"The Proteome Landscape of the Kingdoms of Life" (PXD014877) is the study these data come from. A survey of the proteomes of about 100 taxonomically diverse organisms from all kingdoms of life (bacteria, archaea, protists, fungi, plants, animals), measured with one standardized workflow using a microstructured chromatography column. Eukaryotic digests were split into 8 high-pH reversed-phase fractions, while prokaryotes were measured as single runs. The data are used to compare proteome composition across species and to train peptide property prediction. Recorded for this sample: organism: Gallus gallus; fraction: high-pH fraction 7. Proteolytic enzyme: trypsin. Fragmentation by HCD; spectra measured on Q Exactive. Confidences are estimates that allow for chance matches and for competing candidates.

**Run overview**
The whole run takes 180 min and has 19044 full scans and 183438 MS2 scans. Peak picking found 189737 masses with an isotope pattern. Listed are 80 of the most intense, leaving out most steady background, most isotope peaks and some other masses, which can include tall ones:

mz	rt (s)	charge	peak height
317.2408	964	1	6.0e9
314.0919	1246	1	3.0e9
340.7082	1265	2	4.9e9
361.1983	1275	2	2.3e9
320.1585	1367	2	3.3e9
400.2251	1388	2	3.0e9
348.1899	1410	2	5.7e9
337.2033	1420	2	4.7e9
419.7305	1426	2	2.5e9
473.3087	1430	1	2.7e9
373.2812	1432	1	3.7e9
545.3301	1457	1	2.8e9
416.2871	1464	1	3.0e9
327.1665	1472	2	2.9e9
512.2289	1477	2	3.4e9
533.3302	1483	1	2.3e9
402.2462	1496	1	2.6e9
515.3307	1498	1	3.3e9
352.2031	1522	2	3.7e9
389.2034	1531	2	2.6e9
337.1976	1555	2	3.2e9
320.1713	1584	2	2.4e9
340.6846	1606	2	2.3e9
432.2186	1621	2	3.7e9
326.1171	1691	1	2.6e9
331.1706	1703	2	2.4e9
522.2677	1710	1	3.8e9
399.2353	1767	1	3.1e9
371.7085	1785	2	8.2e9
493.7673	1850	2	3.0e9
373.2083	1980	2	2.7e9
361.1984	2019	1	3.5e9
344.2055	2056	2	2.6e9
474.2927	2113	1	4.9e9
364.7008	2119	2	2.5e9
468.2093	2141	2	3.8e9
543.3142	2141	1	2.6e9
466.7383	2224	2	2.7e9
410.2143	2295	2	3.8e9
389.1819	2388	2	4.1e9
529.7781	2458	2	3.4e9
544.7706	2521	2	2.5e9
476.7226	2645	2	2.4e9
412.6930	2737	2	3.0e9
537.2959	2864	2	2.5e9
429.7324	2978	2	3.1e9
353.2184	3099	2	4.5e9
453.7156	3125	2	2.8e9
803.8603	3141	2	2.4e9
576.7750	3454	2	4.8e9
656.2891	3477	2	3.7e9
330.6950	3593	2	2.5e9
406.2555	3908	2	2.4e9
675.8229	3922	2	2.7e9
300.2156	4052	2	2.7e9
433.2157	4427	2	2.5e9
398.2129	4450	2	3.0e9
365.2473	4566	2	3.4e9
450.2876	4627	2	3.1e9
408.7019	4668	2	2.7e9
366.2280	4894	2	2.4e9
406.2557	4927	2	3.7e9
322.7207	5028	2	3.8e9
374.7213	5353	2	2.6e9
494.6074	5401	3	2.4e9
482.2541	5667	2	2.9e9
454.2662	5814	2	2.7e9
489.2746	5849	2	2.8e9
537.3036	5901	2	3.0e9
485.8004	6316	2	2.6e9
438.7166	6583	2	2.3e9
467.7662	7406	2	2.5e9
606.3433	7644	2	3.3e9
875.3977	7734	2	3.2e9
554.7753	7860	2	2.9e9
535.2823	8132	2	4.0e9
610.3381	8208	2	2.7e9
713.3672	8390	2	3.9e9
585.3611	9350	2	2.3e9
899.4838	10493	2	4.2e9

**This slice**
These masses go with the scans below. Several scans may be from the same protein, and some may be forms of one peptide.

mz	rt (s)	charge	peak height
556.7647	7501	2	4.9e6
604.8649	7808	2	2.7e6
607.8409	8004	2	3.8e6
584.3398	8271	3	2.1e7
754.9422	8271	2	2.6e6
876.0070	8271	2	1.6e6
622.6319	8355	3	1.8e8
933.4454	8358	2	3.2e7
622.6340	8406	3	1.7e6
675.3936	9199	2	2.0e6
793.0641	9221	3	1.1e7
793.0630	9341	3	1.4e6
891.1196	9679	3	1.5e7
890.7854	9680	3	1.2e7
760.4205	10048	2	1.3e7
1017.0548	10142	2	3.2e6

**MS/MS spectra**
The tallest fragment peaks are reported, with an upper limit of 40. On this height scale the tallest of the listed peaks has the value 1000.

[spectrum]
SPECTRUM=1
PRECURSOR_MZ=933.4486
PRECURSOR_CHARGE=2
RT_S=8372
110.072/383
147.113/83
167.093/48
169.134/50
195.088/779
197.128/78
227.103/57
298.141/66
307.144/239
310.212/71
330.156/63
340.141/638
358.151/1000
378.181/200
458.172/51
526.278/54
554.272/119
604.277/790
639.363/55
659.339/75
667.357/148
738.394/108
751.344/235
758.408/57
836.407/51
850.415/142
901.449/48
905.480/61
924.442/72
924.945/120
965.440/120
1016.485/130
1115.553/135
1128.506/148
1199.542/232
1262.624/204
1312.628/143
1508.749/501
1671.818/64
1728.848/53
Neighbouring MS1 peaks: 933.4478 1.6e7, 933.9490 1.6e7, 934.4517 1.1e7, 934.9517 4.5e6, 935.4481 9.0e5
Candidate: HGYPVIAYDVFPEAC(+57.02)K
P(correct): 99%
Source protein: 3-hydroxyisobutyrate dehydrogenase (HIBADH, A0A1D5PH80)
Fragment ions: imm. H (110.072), y1 (147.113), a2 (167.093), PV-CO internal (169.134), b2 (195.088), PV internal (197.128), PE internal (227.103), PEA internal (298.141), y2 (307.144), PVI internal (310.212), a3 (330.156), b3-H2O (340.141), b3 (358.151), y3 (378.181), PEAC(+57.02) internal (458.172), a5 (526.278), b5 (554.272), y5 (604.277), a6 (639.363), PVIAYD internal (659.339), b6 (667.357), b7 (738.394), y6 (751.344), y14²⁺ (836.407), y7 (850.415), p-H2O²⁺ (924.442), p-NH3²⁺ (924.945), y8 (965.440), b9 (1016.485), b10 (1115.553), y9 (1128.506), y10 (1199.542), b11 (1262.624), y11 (1312.628), y13 (1508.749), y14 (1671.818)

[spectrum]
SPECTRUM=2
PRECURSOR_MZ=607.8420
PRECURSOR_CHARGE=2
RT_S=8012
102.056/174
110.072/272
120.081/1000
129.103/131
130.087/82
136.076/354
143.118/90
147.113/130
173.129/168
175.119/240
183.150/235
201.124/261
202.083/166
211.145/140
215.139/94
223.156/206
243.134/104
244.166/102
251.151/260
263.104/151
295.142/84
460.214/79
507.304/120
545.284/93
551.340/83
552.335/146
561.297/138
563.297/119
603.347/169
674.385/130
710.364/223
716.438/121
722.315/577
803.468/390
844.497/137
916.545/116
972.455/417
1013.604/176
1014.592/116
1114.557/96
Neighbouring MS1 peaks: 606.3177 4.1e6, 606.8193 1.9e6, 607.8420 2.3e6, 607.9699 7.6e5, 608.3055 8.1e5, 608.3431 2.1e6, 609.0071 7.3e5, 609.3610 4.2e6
Candidate: SNPLSLSVLER
P(correct): 99%
Source protein: Tubulin-specific chaperone cofactor E-like protein (TBCEL, E1C0G0)
Fragment ions: imm. E (102.056), y1 (175.119), b2 (202.083), y9²⁺ (507.304), y5 (603.347), y6 (716.438), y7 (803.468), y8 (916.545), y9 (1013.604)

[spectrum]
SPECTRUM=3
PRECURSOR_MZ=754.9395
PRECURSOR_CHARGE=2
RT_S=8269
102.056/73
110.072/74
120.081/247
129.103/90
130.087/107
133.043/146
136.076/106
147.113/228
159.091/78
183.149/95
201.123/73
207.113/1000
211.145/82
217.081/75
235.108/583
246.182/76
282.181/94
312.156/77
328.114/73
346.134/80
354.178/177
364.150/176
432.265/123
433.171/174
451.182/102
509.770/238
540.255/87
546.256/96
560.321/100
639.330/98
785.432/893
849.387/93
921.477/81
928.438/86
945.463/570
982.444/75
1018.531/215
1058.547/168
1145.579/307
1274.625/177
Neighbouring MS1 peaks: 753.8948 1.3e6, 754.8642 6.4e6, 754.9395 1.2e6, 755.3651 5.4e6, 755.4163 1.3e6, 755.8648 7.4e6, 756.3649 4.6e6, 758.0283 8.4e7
Candidate: PLAVVDLRPQSSVK
P(correct): 30%
Source protein: Tubulin-specific chaperone cofactor E-like protein (TBCEL, E1C0G0), if the peptide is right
Fragment ions: y1-H2O (129.103), y1-NH3 (130.087), y1 (147.113), a2 (183.149), b2 (211.145), y2 (246.182), b3 (282.181)

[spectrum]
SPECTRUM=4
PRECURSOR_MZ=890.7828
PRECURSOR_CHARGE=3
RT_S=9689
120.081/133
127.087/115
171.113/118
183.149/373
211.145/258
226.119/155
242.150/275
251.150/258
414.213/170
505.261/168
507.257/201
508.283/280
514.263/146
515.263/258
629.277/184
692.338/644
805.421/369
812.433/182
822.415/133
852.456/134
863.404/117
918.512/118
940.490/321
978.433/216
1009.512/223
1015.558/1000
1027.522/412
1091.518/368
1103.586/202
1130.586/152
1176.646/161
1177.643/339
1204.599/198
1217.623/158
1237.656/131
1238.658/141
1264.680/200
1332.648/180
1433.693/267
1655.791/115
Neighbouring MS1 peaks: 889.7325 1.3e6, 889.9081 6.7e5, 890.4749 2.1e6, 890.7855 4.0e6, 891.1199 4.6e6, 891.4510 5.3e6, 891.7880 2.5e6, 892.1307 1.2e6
Candidate: LHYTPSLQSPITDSDPLLGQSSWK
P(correct): 99%
Source protein: Lin-9 DREAM MuvB core complex component (LIN9, A0A8V0Z1P6)
Fragment ions: LG internal (171.113), PI-CO internal (183.149), PI internal (211.145), LQ internal (242.150), b2 (251.150), b3 (414.213), b9-H2O²⁺ (505.261), y4 (507.257), y9²⁺ (508.283), b9²⁺ (514.263), b4 (515.263), PITDSD internal (629.277), y6 (692.338), y7 (805.421), b7 (812.433), y15²⁺ (822.415), y8 (918.512), b8 (940.490), b9-H2O (1009.512), y9 (1015.558), b9 (1027.522), y10 (1130.586), y11 (1217.623), b11 (1237.656), b11 M+1 (1238.658), y12 (1332.648), y13 (1433.693), b15 (1655.791)

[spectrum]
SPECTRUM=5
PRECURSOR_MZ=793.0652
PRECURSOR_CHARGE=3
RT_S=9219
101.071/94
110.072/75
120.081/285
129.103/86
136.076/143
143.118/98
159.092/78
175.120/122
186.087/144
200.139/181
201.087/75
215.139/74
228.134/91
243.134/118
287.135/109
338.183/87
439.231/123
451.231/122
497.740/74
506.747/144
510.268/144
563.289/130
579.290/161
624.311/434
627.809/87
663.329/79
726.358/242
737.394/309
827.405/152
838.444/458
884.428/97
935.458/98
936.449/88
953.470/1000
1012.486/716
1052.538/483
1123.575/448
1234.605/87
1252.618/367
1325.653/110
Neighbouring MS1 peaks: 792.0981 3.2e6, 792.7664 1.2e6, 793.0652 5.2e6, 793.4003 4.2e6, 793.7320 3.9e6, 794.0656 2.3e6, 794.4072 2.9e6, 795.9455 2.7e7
Candidate: GVHDGLFTGQIEAVDTLNATYR
P(correct): 99%
Source protein: Lin-9 DREAM MuvB core complex component (LIN9, A0A8V0Z1P6)
Fragment ions: imm. Q (101.071), imm. H (110.072), imm. F (120.081), a2 (129.103), imm. Y (136.076), y1 (175.120), GQ internal (186.087), LN-CO internal (200.139), EA internal (201.087), TL internal (215.139), LN internal (228.134), IE internal (243.134), TGQ internal (287.135), y2 (338.183), y3 (439.231), b10-H2O²⁺ (497.740), b10²⁺ (506.747), y4 (510.268), b11²⁺ (563.289), b6 (579.290), y5 (624.311), b12²⁺ (627.809), b13²⁺ (663.329), b7 (726.358), y6 (737.394), b8 (827.405), y7 (838.444), b9 (884.428), y8-H2O (935.458), y8-NH3 (936.449), y8 (953.470), b10 (1012.486), y9 (1052.538), y10 (1123.575), y11-H2O (1234.605), y11 (1252.618), b13 (1325.653)

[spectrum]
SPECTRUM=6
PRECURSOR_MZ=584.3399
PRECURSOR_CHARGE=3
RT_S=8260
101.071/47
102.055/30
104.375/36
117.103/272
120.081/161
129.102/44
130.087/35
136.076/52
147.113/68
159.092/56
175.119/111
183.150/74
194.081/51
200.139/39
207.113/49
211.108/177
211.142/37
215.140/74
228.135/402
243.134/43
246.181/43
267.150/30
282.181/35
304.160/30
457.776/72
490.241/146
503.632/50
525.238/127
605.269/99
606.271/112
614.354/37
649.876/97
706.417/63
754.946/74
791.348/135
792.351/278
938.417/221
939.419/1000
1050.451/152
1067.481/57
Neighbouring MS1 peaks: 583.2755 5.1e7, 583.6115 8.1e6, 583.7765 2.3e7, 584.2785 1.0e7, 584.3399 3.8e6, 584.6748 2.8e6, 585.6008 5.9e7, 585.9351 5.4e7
Candidate: LEPLAVVDLRPQSSVK
P(correct): 90%
Source protein: Tubulin-specific chaperone cofactor E-like protein (TBCEL, E1C0G0)
Fragment ions: imm. Q (101.071), imm. E (102.055), y1-H2O (129.102), y1-NH3 (130.087), y1 (147.113), a2 (215.140), b2 (243.134), y2 (246.181), y8²⁺ (457.776), y14³⁺ (503.632), y11²⁺ (614.354), y12²⁺ (649.876), y13²⁺ (706.417), y14²⁺ (754.946)
Likely also present: VQFWDWER (2+, m/z 583.28): y1 (175.119), b2 (228.135), y2 (304.160), y3 (490.241), y4 (605.269), y5 (791.348), y6 (938.417)

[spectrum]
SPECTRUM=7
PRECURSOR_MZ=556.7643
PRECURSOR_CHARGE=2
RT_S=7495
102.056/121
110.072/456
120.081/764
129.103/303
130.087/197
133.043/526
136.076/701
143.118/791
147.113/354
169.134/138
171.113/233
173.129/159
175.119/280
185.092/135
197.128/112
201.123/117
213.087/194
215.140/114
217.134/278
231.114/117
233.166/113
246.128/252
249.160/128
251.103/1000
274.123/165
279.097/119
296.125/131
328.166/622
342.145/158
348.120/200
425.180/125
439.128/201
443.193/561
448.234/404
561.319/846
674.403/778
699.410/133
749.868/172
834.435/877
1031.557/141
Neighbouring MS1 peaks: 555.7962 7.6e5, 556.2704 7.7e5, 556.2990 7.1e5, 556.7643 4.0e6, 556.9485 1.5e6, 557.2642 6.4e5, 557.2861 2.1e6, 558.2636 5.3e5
Candidate: DYC(+57.02)LIC(+57.02)LR
P(correct): 90%
Source protein: FHF complex subunit HOOK interacting protein 2A (FHIP2A, A0A1D5NZH5)
Fragment ions: imm. C(cam) (133.043), imm. Y (136.076), y1 (175.119), a2 (251.103), b2 (279.097), b3 (439.128), y3 (448.234), y4 (561.319), y5 (674.403), y6 (834.435)

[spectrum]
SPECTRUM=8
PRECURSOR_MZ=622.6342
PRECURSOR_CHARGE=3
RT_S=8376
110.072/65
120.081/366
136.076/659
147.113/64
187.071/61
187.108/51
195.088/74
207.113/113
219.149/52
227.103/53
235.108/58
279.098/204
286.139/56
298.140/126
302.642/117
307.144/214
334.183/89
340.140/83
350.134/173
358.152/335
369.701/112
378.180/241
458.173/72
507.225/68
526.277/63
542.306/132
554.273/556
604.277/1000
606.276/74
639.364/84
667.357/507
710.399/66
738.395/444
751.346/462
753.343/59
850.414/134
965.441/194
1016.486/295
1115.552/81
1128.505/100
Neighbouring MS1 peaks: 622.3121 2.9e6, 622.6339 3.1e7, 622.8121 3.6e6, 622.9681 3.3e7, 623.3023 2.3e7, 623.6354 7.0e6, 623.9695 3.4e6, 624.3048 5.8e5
The same neutral mass as scan 1, in a different charge state and at about the same time. Shared peaks include scan 1's y1, y2, y3, y5, y6, y7, y8 and y9.
Candidate: HGYPVIAYDVFPEAC(+57.02)K
P(correct): 99%
Source protein: 3-hydroxyisobutyrate dehydrogenase (HIBADH, A0A1D5PH80)
Fragment ions: imm. H (110.072), imm. F (120.081), imm. Y (136.076), y1 (147.113), b2 (195.088), AY-CO internal (207.113), PE internal (227.103), AY internal (235.108), YD internal (279.098), PEA internal (298.140), y5²⁺ (302.642), y2 (307.144), b6²⁺ (334.183), b3-H2O (340.140), AYD internal (350.134), b3 (358.152), b7²⁺ (369.701), y3 (378.180), PEAC(+57.02) internal (458.173), y4 (507.225), a5 (526.277), b5 (554.273), y5 (604.277), a6 (639.364), b6 (667.357), a7 (710.399), b7 (738.395), y6 (751.346), y7 (850.414), y8 (965.441), b9 (1016.486), b10 (1115.552), y9 (1128.505)

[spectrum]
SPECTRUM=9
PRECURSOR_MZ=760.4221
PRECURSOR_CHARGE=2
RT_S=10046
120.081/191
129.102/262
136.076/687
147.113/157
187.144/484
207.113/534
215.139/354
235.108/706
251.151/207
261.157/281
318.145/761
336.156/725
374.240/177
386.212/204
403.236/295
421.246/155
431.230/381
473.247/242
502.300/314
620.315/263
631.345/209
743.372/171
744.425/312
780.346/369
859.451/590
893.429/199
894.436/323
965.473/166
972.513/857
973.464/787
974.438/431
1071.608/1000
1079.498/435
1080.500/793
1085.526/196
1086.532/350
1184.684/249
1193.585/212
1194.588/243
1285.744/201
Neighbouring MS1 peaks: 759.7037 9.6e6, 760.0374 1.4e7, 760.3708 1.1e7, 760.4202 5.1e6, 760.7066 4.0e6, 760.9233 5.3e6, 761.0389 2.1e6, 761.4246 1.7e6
Candidate: YATIVLDLEQLNK
P(correct): 99%
Source protein: Lin-9 DREAM MuvB core complex component (LIN9, A0A8V0Z1P6)
Fragment ions: y1-H2O (129.102), imm. Y (136.076), y1 (147.113), TI-CO internal (187.144), a2 (207.113), TI internal (215.139), b2 (235.108), y2 (261.157), b3-H2O (318.145), b3 (336.156), y3 (374.240), b4-H2O (431.230), y4 (502.300), y5 (631.345), y6 (744.425), y7 (859.451), y9 (1071.608), y10 (1184.684), y11 (1285.744)

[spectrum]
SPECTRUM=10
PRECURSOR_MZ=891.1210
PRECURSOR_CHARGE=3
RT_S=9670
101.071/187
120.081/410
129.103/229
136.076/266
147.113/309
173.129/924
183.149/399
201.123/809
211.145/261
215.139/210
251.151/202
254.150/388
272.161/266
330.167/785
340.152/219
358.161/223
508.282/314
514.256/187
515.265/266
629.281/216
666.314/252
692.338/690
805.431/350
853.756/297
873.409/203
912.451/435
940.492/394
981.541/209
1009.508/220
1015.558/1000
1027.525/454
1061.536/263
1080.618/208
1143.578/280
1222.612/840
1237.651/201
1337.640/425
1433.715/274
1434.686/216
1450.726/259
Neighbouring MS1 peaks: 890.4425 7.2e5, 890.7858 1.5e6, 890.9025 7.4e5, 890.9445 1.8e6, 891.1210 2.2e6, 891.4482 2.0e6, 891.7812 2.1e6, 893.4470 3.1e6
Candidate: LHYTPSLQSPITDSDPLLGQSSWK picked at isotope +1
P(correct): 90%
Source protein: Lin-9 DREAM MuvB core complex component (LIN9, A0A8V0Z1P6)
Fragment ions: imm. Q (101.071), y1-H2O (129.103), imm. Y (136.076), y1 (147.113), b2 (251.151), ITD internal (330.167), y9²⁺ (508.282), PITDS internal (514.256), b4 (515.265), PITDSD internal (629.281), y6 (692.338), y7 (805.431), b8 (940.492), b9-H2O (1009.508), y9 (1015.558), b9 (1027.525), b11 (1237.651)

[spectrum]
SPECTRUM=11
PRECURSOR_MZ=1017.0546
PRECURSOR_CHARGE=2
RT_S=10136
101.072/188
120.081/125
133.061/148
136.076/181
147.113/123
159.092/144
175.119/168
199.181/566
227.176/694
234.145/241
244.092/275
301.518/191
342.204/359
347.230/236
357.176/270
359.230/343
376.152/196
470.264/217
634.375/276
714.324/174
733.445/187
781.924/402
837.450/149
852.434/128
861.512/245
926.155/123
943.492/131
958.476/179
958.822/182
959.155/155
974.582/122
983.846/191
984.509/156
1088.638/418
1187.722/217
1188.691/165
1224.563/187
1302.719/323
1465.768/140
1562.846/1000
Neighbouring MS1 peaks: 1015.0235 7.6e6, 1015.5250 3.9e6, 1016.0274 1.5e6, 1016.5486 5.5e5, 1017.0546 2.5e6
Candidate: ILDQPYDVNLQVTSVLSK picked at isotope +1
P(correct): 99%
Source protein: FHF complex subunit HOOK interacting protein 2A (FHIP2A, A0A1D5NZH5)
Fragment ions: imm. Q (101.072), imm. Y (136.076), y1 (147.113), a2 (199.181), b2 (227.176), y2 (234.145), DQ internal (244.092), b3 (342.204), y3 (347.230), LDQ internal (357.176), PYD internal (376.152), b4 (470.264), y6 (634.375), y7 (733.445), y14²⁺ (781.924), y15-NH3²⁺ (837.450), y8 (861.512), y9 (974.582), y10 (1088.638), y11 (1187.722), y12 (1302.719), y13 (1465.768), y14 (1562.846)

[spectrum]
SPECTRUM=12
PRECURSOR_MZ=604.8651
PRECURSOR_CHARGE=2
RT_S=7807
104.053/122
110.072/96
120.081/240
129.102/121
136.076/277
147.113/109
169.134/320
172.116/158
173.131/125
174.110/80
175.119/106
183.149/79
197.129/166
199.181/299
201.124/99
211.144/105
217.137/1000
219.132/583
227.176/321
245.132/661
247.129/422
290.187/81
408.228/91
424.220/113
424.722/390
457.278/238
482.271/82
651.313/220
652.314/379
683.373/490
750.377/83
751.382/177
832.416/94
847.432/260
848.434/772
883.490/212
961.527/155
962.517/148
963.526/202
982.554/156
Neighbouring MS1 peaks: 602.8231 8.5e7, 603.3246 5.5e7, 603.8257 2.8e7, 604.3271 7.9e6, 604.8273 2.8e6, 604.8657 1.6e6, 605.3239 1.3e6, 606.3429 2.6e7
Candidate: LLVSLPEPAAAK
P(correct): 45%
Not ruled out: LIVSLPEPAAAK (confidence 45%)
Source protein: FHF complex subunit HOOK interacting protein 2A (FHIP2A, A0A1D5NZH5)
Fragment ions (first sequence): y1-H2O (129.102), y1 (147.113), a2 (199.181), y2-NH3 (201.124), b2 (227.176), y5 (457.278), y7 (683.373), y9 (883.490), y10 (982.554)

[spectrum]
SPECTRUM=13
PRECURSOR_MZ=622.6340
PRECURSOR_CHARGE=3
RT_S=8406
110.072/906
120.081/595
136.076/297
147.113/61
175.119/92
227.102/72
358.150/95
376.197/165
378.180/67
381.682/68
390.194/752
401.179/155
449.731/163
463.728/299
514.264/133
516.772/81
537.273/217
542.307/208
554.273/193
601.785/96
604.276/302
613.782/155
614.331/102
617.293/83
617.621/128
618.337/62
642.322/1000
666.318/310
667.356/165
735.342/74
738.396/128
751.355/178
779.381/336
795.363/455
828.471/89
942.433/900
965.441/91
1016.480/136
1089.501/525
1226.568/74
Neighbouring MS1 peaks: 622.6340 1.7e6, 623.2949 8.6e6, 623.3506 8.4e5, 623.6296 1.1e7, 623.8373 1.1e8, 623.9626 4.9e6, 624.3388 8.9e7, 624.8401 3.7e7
Same precursor as scan 8. Shared peaks include scan 8's b5, b6, b7, b9, y1, y3, y5 and y8.
Candidate: HGYPVIAYDVFPEAC(+57.02)K
P(correct): 99%
Source protein: 3-hydroxyisobutyrate dehydrogenase (HIBADH, A0A1D5PH80)
Fragment ions: imm. H (110.072), imm. F (120.081), imm. Y (136.076), y1 (147.113), b3 (358.150), y3 (378.180), b5 (554.273), y5 (604.276), b6 (667.356), b7 (738.396), y8 (965.441), b9 (1016.480)
Likely also present: REDIQHFFEEFQSR (3+, m/z 623.30): y1 (175.119), b3 (401.179), b4 (514.264), b5 (642.322), y5 (666.318), b6 (779.381), y6 (795.363), y7 (942.433), y8 (1089.501), y9 (1226.568)

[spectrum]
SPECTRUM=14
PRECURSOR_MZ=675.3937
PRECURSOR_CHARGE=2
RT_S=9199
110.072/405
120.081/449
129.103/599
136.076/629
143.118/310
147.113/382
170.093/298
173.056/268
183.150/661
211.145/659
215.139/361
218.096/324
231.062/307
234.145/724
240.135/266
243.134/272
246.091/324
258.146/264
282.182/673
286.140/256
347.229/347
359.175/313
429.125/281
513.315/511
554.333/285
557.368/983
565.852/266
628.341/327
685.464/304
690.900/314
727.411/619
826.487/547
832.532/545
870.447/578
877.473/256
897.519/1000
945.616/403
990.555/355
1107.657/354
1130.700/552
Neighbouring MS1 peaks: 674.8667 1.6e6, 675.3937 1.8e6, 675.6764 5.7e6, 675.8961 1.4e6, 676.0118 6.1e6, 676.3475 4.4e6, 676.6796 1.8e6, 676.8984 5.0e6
Candidate: LEPLAVVDLRPQ
P(correct): 99%
Source protein: Tubulin-specific chaperone cofactor E-like protein (TBCEL, E1C0G0)
Fragment ions: a2 (215.139), b2 (243.134), PLA internal (282.182), y4 (513.315), y10²⁺ (554.333), y5 (628.341), y6 (727.411), y7 (826.487), y8 (897.519), y10 (1107.657)

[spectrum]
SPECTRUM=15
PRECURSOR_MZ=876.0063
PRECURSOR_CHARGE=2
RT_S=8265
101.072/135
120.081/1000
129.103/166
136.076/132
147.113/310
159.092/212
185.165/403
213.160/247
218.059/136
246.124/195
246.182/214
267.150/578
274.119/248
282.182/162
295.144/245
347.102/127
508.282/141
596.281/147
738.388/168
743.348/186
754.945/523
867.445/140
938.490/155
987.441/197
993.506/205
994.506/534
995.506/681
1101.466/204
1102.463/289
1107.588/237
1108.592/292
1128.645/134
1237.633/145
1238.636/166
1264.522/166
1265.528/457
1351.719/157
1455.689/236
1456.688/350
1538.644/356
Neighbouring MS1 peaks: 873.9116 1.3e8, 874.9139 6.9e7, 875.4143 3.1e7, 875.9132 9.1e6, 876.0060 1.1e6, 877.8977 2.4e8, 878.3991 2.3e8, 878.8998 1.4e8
The same neutral mass as scan 6, in a different charge state and at about the same time. Recurring here: scan 6's y1, y2 and y14²⁺.
Candidate: LEPLAVVDLRPQSSVK
P(correct): 90%
Source protein: Tubulin-specific chaperone cofactor E-like protein (TBCEL, E1C0G0)
Fragment ions: imm. Q (101.072), y1-H2O (129.103), y1 (147.113), y2 (246.182), y14²⁺ (754.945), y10 (1128.645)

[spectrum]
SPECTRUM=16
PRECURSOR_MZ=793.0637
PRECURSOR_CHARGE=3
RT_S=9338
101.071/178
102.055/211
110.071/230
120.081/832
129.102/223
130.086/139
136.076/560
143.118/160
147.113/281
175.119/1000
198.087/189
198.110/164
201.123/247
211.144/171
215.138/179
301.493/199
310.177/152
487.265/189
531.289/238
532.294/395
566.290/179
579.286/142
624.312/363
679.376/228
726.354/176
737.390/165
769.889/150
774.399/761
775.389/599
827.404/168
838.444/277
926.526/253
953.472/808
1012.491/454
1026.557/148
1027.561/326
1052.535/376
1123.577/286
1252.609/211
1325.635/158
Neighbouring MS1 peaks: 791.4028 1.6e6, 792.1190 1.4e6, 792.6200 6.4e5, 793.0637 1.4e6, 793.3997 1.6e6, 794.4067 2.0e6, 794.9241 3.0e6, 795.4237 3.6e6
The same precursor as scan 5, but 2 min later. Shared peaks include scan 5's y1, y5, y6, y7, y8, y9, y10 and y11.
Candidate: GVHDGLFTGQIEAVDTLNATYR
P(correct): 99%
Source protein: Lin-9 DREAM MuvB core complex component (LIN9, A0A8V0Z1P6)
Fragment ions: imm. Q (101.071), imm. E (102.055), imm. H (110.071), imm. F (120.081), a2 (129.102), imm. Y (136.076), y1 (175.119), TL internal (215.138), b6 (579.286), y5 (624.312), b7 (726.354), y6 (737.390), b8 (827.404), y7 (838.444), y8 (953.472), b10 (1012.491), y9 (1052.535), y10 (1123.577), y11 (1252.609), b13 (1325.635)

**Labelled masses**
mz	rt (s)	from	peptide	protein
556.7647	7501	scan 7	DYC(+57.02)LIC(+57.02)LR	FHIP2A
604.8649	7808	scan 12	LLVSLPEPAAAK (I or L uncertain)	FHIP2A
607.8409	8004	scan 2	SNPLSLSVLER	TBCEL
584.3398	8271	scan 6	LEPLAVVDLRPQSSVK	TBCEL
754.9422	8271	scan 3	PLAVVDLRPQSSVK (only a guess)	TBCEL, if the peptide is right
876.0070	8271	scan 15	LEPLAVVDLRPQSSVK	TBCEL
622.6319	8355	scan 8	HGYPVIAYDVFPEAC(+57.02)K	HIBADH
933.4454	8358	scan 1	HGYPVIAYDVFPEAC(+57.02)K	HIBADH
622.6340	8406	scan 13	HGYPVIAYDVFPEAC(+57.02)K	HIBADH
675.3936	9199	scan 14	LEPLAVVDLRPQ	TBCEL
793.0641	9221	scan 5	GVHDGLFTGQIEAVDTLNATYR	LIN9
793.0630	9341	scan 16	GVHDGLFTGQIEAVDTLNATYR	LIN9
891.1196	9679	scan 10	LHYTPSLQSPITDSDPLLGQSSWK picked at isotope +1	LIN9
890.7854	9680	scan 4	LHYTPSLQSPITDSDPLLGQSSWK	LIN9
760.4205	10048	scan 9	YATIVLDLEQLNK	LIN9
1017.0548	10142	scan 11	ILDQPYDVNLQVTSVLSK picked at isotope +1	FHIP2A

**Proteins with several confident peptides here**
- Scans 2, 6, 14 and 15: 3 peptides of Tubulin-specific chaperone cofactor E-like protein (TBCEL, E1C0G0). These scans cover residues 109-119 and 330-345 of its 424 residues. Scan 3 may belong here too.
- Scans 4, 5, 9, 10 and 16: 3 peptides of Lin-9 DREAM MuvB core complex component (LIN9, A0A8V0Z1P6). These scans cover residues 248-269, 317-340 and 404-416 of its 559 residues.
- Scans 7, 11 and 12: 3 peptides of FHF complex subunit HOOK interacting protein 2A (FHIP2A, A0A1D5NZH5). These scans cover residues 299-310, 616-623 and 658-675 of its 777 residues.